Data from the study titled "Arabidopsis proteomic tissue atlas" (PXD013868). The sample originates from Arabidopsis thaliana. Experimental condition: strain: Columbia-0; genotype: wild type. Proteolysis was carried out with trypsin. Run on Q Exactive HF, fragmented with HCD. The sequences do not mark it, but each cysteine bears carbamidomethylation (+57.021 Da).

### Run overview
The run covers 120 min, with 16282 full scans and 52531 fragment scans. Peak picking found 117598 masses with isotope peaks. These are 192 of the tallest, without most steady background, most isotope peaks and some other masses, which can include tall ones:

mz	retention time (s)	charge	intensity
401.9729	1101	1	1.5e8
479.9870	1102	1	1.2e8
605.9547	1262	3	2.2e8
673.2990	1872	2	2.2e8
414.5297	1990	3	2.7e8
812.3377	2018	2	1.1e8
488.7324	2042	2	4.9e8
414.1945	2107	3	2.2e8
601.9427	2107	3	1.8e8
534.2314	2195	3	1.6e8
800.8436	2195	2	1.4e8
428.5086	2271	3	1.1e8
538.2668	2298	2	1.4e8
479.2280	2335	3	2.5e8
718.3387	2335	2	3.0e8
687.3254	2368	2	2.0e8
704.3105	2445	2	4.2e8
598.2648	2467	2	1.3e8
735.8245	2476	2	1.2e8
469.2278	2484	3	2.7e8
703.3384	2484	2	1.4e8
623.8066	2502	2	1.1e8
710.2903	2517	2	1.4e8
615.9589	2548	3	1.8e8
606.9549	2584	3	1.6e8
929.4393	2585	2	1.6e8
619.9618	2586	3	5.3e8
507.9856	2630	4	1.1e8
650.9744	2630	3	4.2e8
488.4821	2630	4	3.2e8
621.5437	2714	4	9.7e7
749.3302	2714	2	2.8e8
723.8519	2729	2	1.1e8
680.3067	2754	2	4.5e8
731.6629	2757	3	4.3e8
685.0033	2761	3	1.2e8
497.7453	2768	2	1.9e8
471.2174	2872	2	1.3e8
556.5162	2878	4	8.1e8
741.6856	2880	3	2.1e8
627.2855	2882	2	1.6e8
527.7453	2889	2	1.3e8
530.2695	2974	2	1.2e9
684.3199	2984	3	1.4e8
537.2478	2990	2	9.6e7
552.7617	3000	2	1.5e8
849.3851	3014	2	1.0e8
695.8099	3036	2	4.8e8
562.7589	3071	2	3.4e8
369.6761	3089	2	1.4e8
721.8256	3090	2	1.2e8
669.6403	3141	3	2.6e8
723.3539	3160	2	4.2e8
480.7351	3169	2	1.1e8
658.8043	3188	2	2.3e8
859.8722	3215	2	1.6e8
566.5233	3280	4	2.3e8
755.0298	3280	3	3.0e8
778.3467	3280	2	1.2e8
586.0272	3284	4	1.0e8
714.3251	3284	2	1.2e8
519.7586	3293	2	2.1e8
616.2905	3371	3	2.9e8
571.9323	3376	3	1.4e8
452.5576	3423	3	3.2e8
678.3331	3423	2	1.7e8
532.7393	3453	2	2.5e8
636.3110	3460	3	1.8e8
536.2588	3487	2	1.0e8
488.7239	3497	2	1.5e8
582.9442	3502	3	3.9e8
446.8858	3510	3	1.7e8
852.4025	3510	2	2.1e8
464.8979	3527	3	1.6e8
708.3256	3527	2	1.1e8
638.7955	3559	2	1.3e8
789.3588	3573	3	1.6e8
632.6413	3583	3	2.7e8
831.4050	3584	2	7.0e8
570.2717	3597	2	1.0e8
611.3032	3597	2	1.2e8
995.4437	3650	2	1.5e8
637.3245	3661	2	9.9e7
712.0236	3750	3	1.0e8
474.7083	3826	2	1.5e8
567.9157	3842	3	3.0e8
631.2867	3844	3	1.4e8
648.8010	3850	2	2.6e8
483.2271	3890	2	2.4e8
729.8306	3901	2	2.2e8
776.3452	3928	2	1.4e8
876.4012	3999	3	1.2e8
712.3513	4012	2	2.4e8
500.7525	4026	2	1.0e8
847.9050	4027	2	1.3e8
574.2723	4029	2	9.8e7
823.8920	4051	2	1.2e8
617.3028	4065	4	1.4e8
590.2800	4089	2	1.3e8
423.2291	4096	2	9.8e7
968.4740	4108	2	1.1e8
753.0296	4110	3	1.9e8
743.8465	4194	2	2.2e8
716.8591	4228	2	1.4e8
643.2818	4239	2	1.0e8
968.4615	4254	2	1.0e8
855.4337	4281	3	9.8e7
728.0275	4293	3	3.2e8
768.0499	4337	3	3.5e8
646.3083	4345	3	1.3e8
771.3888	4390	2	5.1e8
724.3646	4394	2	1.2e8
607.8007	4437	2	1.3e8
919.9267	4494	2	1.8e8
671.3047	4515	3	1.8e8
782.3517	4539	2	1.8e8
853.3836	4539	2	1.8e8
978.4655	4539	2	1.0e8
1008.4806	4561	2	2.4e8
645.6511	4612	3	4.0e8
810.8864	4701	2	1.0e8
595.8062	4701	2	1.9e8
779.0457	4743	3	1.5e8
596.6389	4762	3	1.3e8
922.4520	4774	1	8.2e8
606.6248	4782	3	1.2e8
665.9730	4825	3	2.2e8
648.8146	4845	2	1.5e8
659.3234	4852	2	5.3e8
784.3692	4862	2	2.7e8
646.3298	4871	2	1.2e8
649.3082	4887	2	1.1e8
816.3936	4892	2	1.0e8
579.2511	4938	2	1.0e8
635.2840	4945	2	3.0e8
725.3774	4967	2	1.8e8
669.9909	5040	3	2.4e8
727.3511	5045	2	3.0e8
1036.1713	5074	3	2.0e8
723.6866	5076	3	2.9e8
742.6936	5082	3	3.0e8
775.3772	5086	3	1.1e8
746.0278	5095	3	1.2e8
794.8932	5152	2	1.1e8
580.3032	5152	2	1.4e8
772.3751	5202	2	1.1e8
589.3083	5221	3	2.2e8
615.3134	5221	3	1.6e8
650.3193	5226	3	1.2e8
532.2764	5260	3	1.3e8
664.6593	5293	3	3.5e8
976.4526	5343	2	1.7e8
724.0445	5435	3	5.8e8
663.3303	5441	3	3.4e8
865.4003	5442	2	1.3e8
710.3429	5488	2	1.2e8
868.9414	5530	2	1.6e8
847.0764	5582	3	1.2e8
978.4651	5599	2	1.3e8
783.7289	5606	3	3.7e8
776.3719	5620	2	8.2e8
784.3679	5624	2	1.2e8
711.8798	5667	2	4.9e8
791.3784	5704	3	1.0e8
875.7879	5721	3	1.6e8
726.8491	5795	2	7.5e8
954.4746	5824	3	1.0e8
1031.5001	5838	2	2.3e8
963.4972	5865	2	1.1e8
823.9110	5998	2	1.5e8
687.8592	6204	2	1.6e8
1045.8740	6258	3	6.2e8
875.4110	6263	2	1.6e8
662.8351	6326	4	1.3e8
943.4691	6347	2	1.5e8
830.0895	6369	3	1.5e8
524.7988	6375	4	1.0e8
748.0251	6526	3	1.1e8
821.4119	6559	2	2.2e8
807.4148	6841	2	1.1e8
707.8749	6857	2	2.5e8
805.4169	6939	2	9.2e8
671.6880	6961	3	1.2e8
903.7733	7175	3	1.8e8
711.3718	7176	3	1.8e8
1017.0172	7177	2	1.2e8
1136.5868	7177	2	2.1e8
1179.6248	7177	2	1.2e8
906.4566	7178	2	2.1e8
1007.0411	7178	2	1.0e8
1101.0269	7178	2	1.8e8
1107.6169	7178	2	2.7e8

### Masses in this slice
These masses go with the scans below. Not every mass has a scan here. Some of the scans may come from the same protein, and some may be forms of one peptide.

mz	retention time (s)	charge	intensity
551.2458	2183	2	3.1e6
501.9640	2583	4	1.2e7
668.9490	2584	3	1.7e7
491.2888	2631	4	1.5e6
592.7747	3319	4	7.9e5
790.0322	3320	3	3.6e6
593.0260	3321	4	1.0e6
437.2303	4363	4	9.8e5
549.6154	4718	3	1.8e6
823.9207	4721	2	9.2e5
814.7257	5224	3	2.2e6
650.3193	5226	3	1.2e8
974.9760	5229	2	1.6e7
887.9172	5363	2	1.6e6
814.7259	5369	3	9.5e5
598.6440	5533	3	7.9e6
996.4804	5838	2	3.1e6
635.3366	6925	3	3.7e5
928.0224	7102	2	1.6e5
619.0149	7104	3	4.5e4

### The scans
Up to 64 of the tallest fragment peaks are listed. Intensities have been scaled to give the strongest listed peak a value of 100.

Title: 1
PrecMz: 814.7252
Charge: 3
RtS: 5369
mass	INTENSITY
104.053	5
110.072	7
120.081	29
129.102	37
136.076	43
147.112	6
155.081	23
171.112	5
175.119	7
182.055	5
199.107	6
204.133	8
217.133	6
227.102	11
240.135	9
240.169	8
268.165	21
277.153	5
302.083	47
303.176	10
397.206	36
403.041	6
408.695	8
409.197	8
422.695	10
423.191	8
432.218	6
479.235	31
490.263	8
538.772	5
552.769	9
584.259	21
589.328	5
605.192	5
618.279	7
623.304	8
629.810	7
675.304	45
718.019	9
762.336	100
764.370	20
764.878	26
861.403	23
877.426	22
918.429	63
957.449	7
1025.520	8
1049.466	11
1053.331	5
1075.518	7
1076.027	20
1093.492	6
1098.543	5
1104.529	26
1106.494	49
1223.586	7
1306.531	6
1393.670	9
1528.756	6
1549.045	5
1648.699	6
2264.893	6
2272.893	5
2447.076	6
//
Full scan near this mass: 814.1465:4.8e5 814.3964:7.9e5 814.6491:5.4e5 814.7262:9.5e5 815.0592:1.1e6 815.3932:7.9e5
Best match: EKAVAEN(deam)GFLYLGMGVSGGEEGAR, 0.90
From: 6-phosphogluconate dehydrogenase, decarboxylating 2 (PGD2, Q9FWA3)
Peak identities:
y8: 762.336
y10: 918.429
y12: 1106.494
y7: 675.304
imm(Y): 136.076
imm(F): 120.081
y9: 861.403
y11: 1049.466
y3: 303.176
y9-NH3++: 422.695
b2-H2O: 240.135
y6: 618.279
b11: 1223.586
y1: 175.119
y4: 432.218
int. LY: 277.153
imm(M): 104.053
int. AV: 171.112

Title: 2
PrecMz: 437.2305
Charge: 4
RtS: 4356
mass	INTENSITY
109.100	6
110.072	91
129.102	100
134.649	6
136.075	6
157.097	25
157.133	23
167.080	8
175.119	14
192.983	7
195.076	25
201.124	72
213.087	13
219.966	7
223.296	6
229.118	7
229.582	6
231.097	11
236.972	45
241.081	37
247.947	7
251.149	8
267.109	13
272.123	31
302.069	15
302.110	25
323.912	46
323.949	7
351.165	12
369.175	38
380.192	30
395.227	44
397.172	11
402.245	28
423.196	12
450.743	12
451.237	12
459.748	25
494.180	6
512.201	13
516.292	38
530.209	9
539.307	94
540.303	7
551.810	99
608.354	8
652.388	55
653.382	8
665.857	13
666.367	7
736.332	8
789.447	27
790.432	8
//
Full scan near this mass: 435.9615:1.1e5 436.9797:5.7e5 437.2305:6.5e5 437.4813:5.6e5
Best match: EEGVDIALEHIHNIR at M+1, 0.99
From: Putative ripening-related protein-like (Q8L8N4)
Peak identities:
int. GV-CO: 129.102
y9++: 551.810
y4: 539.307
imm(H): 110.072
int. DI-CO: 201.124
y5: 652.388
y6++: 395.227
y8++: 516.292
b2-H2O: 241.081
int. GVD: 272.123
int. LEH: 380.192
y3: 402.245
y6: 789.447
y7++: 459.748
int. GV: 157.097
y1: 175.119
int. EH: 267.109
b5-H2O: 512.201
y7-NH3++: 451.237
y7-H2O++: 450.743
a2: 231.097
b4-H2O: 397.172
b5: 530.209
y10++: 608.354
int. HI: 251.149
int. DI: 229.118

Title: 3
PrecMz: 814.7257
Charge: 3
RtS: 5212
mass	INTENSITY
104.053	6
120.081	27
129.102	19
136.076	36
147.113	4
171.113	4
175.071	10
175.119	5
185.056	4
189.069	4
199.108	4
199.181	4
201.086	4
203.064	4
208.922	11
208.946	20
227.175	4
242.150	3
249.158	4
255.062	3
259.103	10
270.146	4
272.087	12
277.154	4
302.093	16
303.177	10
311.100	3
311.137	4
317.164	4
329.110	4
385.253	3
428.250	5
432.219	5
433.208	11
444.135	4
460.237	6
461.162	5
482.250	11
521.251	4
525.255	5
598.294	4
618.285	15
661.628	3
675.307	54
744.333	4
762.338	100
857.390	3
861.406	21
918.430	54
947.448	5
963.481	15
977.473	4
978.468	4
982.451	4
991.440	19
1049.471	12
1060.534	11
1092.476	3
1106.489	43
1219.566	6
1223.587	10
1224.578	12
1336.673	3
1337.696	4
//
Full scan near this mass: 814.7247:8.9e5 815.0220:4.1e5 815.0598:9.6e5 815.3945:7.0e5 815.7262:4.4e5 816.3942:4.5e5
The same precursor as scan 1, but 3 min earlier. Shared peaks include scan 1's y4, y6, y7, y8, y9, y10, y11 and y12.
Best match: EKAVAEN(deam)GFLYLGMGVSGGEEGAR, 0.90
From: 6-phosphogluconate dehydrogenase, decarboxylating 2 (PGD2, Q9FWA3)
Peak identities:
y8: 762.338
y7: 675.307
y10: 918.430
y12: 1106.489
imm(Y): 136.076
imm(F): 120.081
y9: 861.406
y6: 618.285
y11: 1049.471
b10: 1060.534
int. N(deam)GFL: 433.208
b11: 1223.587
y3: 303.177
imm(M): 104.053
y13: 1219.566
y4: 432.219
y1: 175.119
b9: 947.448
b4: 428.250
int. LY-CO: 249.158
int. LY: 277.154
int. AE: 201.086
int. AV: 171.113
y8-H2O: 744.333
int. GM: 189.069
b12: 1336.673
int. AVA: 242.150

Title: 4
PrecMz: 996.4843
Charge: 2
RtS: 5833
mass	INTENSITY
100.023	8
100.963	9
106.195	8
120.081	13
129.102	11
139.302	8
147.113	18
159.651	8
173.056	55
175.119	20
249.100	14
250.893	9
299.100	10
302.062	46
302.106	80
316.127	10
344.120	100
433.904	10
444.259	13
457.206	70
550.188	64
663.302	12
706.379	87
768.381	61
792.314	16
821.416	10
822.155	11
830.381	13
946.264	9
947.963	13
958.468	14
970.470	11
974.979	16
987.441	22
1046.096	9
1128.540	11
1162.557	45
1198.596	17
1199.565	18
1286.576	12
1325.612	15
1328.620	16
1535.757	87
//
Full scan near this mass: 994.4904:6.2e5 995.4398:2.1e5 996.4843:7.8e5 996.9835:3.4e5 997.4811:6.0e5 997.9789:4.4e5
Best match: (carb)-EGNLPLYGFHDPESFVK, 0.90
From: 6-phosphogluconate dehydrogenase, decarboxylating 2 (PGD2, Q9FWA3)
Peak identities:
b3: 344.120
y6: 706.379
y13: 1535.757
b4: 457.206
y13++: 768.381
b1: 173.056
y10: 1162.557
y1: 147.113
y11: 1325.612
y8: 958.468
imm(F): 120.081
b11: 1286.576
y1-H2O: 129.102
a3: 316.127
y7: 821.416

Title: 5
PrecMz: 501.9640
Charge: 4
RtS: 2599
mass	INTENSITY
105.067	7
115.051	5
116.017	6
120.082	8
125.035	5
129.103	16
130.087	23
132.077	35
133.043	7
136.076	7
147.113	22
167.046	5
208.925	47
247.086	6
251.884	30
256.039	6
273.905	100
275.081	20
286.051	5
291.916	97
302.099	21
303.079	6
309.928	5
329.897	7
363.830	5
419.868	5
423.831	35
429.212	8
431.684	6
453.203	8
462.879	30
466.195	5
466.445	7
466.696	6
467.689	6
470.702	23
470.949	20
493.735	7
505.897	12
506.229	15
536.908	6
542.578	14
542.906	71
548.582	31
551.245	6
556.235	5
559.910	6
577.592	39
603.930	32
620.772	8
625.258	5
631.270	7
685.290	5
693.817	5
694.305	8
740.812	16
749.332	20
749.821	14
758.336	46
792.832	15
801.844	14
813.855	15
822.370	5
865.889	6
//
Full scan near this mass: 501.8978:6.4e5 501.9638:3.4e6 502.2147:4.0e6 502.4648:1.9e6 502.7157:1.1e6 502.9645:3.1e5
Best match: NCSQEERDEFERYDK, 0.99
From: Phosphomannomutase (PMM, O80840)
Peak identities:
y11++: 758.336
y13+++: 577.592
y12+++: 548.582
y10+++: 462.879
y1-NH3: 130.087
y1: 147.113
y11-H2O++: 749.332
b2: 275.081
y1-H2O: 129.103
y12-NH3++: 813.855
y11+++ M+1: 506.229
y11-NH3++: 749.821
y11+++: 505.897
imm(F): 120.082
y6++: 429.212
y7++: 493.735
imm(C(cam)): 133.043
imm(Y): 136.076
a2: 247.086
y13++: 865.889
y8++: 551.245
y9+++: 419.868
y10++: 693.817
y12++: 822.370

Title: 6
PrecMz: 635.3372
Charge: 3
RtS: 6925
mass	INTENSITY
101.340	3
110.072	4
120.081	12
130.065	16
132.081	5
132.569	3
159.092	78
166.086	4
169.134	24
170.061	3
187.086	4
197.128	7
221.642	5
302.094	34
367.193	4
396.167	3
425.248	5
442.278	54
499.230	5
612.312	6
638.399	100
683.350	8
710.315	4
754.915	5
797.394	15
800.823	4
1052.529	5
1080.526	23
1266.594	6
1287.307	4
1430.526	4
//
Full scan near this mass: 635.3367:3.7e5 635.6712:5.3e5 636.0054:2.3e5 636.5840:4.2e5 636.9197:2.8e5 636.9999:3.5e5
Best match: DFVHLAGGPWWPVPLGR, 0.90
From: Peroxidase 70 (PER70, Q9FMI7)
Peak identities:
y6: 638.399
imm(W): 159.092
y4: 442.278
int. PV-CO: 169.134
b10: 1080.526
b8: 797.394
imm(F): 120.081
b6: 683.350
int. PV: 197.128
b5: 612.312
b11: 1266.594
y4-NH3: 425.248
b4: 499.230
y4++: 221.642
a10: 1052.529
imm(H): 110.072

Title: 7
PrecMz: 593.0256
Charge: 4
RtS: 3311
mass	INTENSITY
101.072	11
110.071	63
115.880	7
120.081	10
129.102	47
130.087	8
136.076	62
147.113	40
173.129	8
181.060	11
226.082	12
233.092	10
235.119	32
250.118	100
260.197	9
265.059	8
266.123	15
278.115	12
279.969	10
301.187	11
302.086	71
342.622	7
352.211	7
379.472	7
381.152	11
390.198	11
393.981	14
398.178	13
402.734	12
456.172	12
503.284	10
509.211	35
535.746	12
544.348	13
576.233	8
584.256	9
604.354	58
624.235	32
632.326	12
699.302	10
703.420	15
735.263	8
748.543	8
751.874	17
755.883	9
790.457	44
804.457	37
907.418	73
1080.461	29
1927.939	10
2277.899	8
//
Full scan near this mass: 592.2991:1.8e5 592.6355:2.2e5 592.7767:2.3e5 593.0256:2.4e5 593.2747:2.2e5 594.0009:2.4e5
Best match: HQDQDQNPENDKDPYGNLLK at M+1, 0.85
From: Uncharacterized protein (C24_LOCUS13025, A0A5S9XD64)
Peak identities:
imm(H): 110.071
imm(Y): 136.076
y1-H2O: 129.102
y1: 147.113
y7: 804.457
b4: 509.211
b5: 624.235
y13++: 751.874
b2: 266.123
y5: 544.348
int. PEND: 456.172
y7++: 402.734
b3: 381.152
imm(Q): 101.072
y2: 260.197
y1-NH3: 130.087
b6-NH3: 735.263

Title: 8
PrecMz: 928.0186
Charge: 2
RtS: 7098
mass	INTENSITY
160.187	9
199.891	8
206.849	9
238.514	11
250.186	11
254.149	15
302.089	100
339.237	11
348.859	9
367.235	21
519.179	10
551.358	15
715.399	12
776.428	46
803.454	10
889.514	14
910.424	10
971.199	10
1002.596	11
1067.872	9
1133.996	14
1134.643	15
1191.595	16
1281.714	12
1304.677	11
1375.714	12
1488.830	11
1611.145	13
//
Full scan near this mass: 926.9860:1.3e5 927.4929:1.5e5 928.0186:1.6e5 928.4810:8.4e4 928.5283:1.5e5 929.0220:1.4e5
Best match: IPGVIALFDVDGTLTAPR, 0.90
From: Phosphomannomutase (PMM, O80840)
Peak identities:
b4: 367.235
y11: 1191.595
b6: 551.358
int. PGV: 254.149
y13: 1375.714
y7: 715.399
a4: 339.237
y14: 1488.830
y12: 1304.677

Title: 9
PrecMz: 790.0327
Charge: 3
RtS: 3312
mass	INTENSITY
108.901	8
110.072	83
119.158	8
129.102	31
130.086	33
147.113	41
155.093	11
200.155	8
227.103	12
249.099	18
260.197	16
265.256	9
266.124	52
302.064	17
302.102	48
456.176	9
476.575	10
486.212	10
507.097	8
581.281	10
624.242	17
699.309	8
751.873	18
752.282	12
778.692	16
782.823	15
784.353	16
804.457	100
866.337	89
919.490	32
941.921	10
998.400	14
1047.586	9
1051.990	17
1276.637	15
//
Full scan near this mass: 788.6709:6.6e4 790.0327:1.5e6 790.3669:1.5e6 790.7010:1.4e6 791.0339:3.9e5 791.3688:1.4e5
Best match: HQDQDQNPENDKDPYGNLLK, 0.99
From: Uncharacterized protein (C24_LOCUS13025, A0A5S9XD64)
Peak identities:
y7: 804.457
b7: 866.337
imm(H): 110.072
b2: 266.124
y1: 147.113
y1-NH3: 130.086
y8: 919.490
y1-H2O: 129.102
b2-NH3: 249.099
y13++: 751.873
b5: 624.242
y18++: 1051.990
precursor-NH3+++: 784.353
y2: 260.197
b13++: 782.823
y11: 1276.637
b17++: 998.400
b6: 752.282
int. PE: 227.103
y9: 1047.586

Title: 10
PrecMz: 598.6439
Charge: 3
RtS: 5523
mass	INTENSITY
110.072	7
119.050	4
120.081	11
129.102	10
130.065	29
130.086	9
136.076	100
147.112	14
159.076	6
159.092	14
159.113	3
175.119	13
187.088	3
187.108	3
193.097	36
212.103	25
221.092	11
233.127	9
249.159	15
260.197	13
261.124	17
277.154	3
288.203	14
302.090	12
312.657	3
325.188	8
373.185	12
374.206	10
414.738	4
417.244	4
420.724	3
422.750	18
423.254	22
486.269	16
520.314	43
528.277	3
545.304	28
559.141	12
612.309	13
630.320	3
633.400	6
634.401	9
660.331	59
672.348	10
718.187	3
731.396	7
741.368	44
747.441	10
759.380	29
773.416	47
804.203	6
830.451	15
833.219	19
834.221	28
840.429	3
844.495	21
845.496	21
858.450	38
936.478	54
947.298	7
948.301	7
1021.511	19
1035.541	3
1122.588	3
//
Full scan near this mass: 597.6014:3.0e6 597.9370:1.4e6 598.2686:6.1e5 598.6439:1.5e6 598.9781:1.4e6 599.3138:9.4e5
Best match: RTDLWSVYLDQEIR, 0.99
From: rRNA biogenesis protein RRP5 (RRP5, F4J8K6)
Peak identities:
imm(Y): 136.076
y5: 660.331
y7: 936.478
y6: 773.416
b6-H2O: 741.368
b7: 858.450
b6: 759.380
y4: 545.304
b8: 1021.511
b4: 486.269
int. YL-CO: 249.159
a7: 830.451
y2: 288.203
imm(W): 159.092
y1: 175.119
b3: 373.185
b5: 672.348
y3: 417.244
int. SV-CO: 159.113
y8: 1035.541
y9: 1122.588
b7-H2O: 840.429
y4-NH3: 528.277
int. SV: 187.108
int. YL: 277.154
b7-H2O++: 420.724

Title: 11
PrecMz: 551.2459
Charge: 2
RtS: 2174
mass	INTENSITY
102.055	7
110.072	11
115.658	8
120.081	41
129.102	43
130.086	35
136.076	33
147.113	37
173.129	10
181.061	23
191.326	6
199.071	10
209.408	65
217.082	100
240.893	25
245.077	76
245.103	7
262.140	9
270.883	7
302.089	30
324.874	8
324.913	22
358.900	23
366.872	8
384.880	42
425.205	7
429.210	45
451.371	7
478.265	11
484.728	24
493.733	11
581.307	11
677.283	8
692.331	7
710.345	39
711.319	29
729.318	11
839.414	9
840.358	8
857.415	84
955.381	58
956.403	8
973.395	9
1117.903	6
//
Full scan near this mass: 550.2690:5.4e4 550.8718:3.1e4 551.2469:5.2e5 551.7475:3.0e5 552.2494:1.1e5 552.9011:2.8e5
Compared with scan 5, this peptide measures about 903.35 Da lighter. Recurring here: scan 5's y1, y6++ and y7++.
Best match: DEFERYDK, 0.99
From: Phosphomannomutase (PMM, O80840)
Peak identities:
a2: 217.082
y6: 857.415
b2: 245.077
b7: 955.381
y6++: 429.210
y1-H2O: 129.102
imm(F): 120.081
y5: 710.345
y1: 147.113
y1-NH3: 130.086
imm(Y): 136.076
y7-H2O++: 484.728
y4: 581.307
y7++: 493.733
y2: 262.140
y6-H2O: 839.414
b6: 840.358
b5: 677.283
y5-H2O: 692.331
y3: 425.205
imm(E): 102.055

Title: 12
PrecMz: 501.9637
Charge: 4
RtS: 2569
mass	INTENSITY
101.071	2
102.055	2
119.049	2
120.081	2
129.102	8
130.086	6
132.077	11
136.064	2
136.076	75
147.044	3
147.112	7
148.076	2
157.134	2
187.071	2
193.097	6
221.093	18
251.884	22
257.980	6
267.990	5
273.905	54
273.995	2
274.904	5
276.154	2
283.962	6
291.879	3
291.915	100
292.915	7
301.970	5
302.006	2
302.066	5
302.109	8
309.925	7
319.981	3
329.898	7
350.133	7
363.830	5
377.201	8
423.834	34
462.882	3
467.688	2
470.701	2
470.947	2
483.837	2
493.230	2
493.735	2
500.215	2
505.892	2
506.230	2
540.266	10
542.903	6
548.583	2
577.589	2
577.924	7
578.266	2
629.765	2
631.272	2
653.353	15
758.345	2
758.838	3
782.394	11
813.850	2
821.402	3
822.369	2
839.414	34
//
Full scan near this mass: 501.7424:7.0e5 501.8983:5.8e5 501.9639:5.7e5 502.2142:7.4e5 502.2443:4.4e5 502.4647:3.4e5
Same precursor as scan 5. Shared peaks include that scan's y1, y7++, y10+++, y11++, y11+++, y12++, y12+++ and y13+++.
Best match: NCSQEERDEFERYDK, 0.90
From: Phosphomannomutase (PMM, O80840)
Peak identities:
imm(Y): 136.076
y6-H2O: 839.414
y1-H2O: 129.102
y1: 147.112
y1-NH3: 130.086
y10+++: 462.882
y11+++ M+1: 506.230
imm(E): 102.055
y13+++: 577.589
y12++: 822.369
y12+++: 548.583
imm(F): 120.081
y12-NH3++: 813.850
imm(Q): 101.071
y11+++: 505.892
y7++: 493.735
y11++: 758.345
Further peaks fit a co-eluting peptide: YGELYTEK, charge 2, m/z 501.74; its peaks: b2 221.093, y2 276.154, b3 350.133, y3 377.201, y4 540.266, y5 653.353, y6 782.394

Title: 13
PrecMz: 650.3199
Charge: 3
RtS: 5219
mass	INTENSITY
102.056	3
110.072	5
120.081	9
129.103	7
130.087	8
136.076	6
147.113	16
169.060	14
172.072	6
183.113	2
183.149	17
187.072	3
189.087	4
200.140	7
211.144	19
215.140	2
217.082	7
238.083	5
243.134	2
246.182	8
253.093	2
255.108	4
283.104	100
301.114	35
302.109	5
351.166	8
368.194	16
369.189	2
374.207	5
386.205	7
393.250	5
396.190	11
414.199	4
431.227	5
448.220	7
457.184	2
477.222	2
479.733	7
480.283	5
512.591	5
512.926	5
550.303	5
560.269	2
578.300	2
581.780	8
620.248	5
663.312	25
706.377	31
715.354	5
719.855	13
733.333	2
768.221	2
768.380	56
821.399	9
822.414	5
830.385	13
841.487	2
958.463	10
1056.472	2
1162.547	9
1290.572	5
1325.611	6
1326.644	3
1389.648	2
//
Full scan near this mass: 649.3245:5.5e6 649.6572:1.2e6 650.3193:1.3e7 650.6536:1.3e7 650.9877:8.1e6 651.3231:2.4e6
Against scan 4, this peptide measures about 43.02 Da lighter. Shared peaks include that scan's y1, y6, y7, y8, y10, y11 and y13++. Moved by the same mass: scan 4's b4 to 414.199.
Best match: EGNLPLYGFHDPESFVK, 0.99
From: 6-phosphogluconate dehydrogenase, decarboxylating 2 (PGD2, Q9FWA3)
Peak identities:
b3-H2O: 283.104
y13++: 768.380
b3: 301.114
y6: 706.377
y11++: 663.312
int. LP: 211.144
int. LP-CO: 183.149
y1: 147.113
b2-H2O: 169.060
y12++: 719.855
b4-H2O: 396.190
y8: 958.463
y10: 1162.547
imm(F): 120.081
y7: 821.399
y2: 246.182
y1-NH3: 130.087
y10++: 581.780
a4: 386.205
y8++: 479.733
y1-H2O: 129.103
int. ES: 217.082
y11: 1325.611
int. GN: 172.072
imm(Y): 136.076
int. PLY: 374.207
y3: 393.250
int. PLYGFH: 715.354
imm(H): 110.072
y4: 480.283
int. PLYG: 431.227
b4: 414.199
int. ES-CO: 189.087
a1: 102.056
b2: 187.072
int. HD: 253.093
int. PLYGF: 578.300
int. GFHD: 457.184
int. PESFV: 560.269

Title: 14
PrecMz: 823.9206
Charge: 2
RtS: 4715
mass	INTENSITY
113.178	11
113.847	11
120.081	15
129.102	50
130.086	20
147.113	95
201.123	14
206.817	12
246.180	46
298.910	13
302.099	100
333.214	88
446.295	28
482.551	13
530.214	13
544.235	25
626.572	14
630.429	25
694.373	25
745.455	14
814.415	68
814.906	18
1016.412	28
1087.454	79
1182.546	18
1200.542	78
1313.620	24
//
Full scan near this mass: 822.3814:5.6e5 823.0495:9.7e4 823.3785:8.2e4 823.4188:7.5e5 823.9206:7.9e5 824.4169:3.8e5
Best match: EEERDELDAIISVK at M+1, 0.99
From: Protein translocase subunit SecA (C24_LOCUS2214, A0A5S9VGN8)
Peak identities:
y1: 147.113
y3: 333.214
b9: 1087.454
b10: 1200.542
precursor-H2O++: 814.415
y1-H2O: 129.102
y2: 246.180
y4: 446.295
b8: 1016.412
y12++: 694.373
b4: 544.235
b11: 1313.620
y1-NH3: 130.086
precursor-NH3++: 814.906
y7: 745.455
int. IS: 201.123

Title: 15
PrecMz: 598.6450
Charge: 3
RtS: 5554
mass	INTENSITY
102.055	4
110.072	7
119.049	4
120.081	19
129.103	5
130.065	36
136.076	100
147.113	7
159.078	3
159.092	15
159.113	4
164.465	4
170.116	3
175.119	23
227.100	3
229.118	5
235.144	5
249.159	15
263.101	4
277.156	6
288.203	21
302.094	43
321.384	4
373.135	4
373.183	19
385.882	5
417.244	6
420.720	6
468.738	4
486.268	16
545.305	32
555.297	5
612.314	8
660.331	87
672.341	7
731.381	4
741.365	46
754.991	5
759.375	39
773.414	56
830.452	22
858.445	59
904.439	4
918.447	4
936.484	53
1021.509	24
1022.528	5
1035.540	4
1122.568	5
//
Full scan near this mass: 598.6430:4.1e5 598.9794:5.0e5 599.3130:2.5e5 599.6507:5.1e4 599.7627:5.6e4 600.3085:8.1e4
The same precursor as scan 10. Recurring here: that scan's y2, y3, y4, y5, y6, y7, y8 and y9.
Best match: RTDLWSVYLDQEIR, 0.99
From: rRNA biogenesis protein RRP5 (RRP5, F4J8K6)
Peak identities:
imm(Y): 136.076
y5: 660.331
b7: 858.445
y6: 773.414
y7: 936.484
b6-H2O: 741.365
b6: 759.375
y4: 545.305
b8: 1021.509
y1: 175.119
a7: 830.452
y2: 288.203
b3: 373.183
b4: 486.268
int. YL-CO: 249.159
imm(W): 159.092
b5: 672.341
y3: 417.244
int. YL: 277.156
b7-H2O++: 420.720
int. DL: 229.118
y9: 1122.568
y8: 1035.540
imm(E): 102.055
a6: 731.381
int. DQE: 373.135
y7++: 468.738

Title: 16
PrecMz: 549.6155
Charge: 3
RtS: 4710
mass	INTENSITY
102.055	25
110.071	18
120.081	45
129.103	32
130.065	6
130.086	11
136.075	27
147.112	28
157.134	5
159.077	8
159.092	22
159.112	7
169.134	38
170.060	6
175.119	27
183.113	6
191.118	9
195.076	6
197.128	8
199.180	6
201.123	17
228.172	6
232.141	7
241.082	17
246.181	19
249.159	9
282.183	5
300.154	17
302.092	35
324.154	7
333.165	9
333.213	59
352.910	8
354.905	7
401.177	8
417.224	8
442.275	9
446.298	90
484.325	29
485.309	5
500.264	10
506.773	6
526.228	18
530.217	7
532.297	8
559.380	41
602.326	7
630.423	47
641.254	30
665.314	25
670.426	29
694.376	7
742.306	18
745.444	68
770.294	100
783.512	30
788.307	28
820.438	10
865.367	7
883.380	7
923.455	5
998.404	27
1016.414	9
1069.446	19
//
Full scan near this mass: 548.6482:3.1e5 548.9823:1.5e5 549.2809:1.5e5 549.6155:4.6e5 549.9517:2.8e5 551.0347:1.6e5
Best match: EEERDELDAIISVK at M+1, 0.99
From: Protein translocase subunit SecA (C24_LOCUS2214, A0A5S9VGN8)
Peak identities:
b6-H2O: 770.294
y4: 446.298
y7: 745.444
y3: 333.213
y6: 630.423
y5: 559.380
y1-H2O: 129.103
b5-H2O: 641.254
b6: 788.307
y1: 147.112
b8-H2O: 998.404
a1: 102.055
y2: 246.181
b9-H2O: 1069.446
b4-H2O: 526.228
int. LDA: 300.154
b2-H2O: 241.082
int. IS: 201.123
y1-NH3: 130.086
b8: 1016.414
int. ERD: 401.177
y12++: 694.376
b7-H2O: 883.380
int. EERD: 530.217
int. IS-H2O: 183.113
y2-H2O: 228.172

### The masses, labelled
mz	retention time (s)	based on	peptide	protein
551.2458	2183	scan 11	DEFERYDK	PMM
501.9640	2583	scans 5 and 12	NCSQEERDEFERYDK	PMM
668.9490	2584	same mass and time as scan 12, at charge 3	NCSQEERDEFERYDK	PMM
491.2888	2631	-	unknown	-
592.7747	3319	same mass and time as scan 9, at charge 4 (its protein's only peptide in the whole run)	HQDQDQNPENDKDPYGNLLK	Uncharacterized protein (A0A5S9XD64) (rests on one peptide)
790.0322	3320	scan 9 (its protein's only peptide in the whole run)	HQDQDQNPENDKDPYGNLLK	Uncharacterized protein (A0A5S9XD64) (rests on one peptide)
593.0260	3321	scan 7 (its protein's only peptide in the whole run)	HQDQDQNPENDKDPYGNLLK at M+1	Uncharacterized protein (A0A5S9XD64) (rests on one peptide)
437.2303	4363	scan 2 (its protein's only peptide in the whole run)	EEGVDIALEHIHNIR at M+1	Putative ripening-related protein-like (Q8L8N4) (rests on one peptide)
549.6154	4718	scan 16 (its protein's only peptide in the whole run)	EEERDELDAIISVK at M+1	Protein translocase subunit SecA (A0A5S9VGN8) (rests on one peptide)
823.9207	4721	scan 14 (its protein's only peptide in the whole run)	EEERDELDAIISVK at M+1	Protein translocase subunit SecA (A0A5S9VGN8) (rests on one peptide)
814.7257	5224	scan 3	EKAVAEN(deam)GFLYLGMGVSGGEEGAR	PGD2
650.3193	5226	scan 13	EGNLPLYGFHDPESFVK	PGD2
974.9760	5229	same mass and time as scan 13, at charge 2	EGNLPLYGFHDPESFVK	PGD2
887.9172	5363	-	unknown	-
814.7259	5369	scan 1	EKAVAEN(deam)GFLYLGMGVSGGEEGAR	PGD2
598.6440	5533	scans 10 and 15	RTDLWSVYLDQEIR	RRP5
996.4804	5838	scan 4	(carb)-EGNLPLYGFHDPESFVK	PGD2
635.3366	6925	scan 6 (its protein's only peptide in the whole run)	DFVHLAGGPWWPVPLGR	PER70 (rests on one peptide)
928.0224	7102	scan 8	IPGVIALFDVDGTLTAPR	PMM
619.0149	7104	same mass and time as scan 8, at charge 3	IPGVIALFDVDGTLTAPR	PMM

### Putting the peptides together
- Scans 1, 3, 4 and 13: 2 peptides of 6-phosphogluconate dehydrogenase, decarboxylating 2 (PGD2, Q9FWA3). These scans cover residues 51-67 and 117-140 of its 486 residues.
- Scans 5, 8, 11 and 12: 3 peptides of Phosphomannomutase (PMM, O80840). These scans cover residues 5-22 and 136-150 of its 246 residues.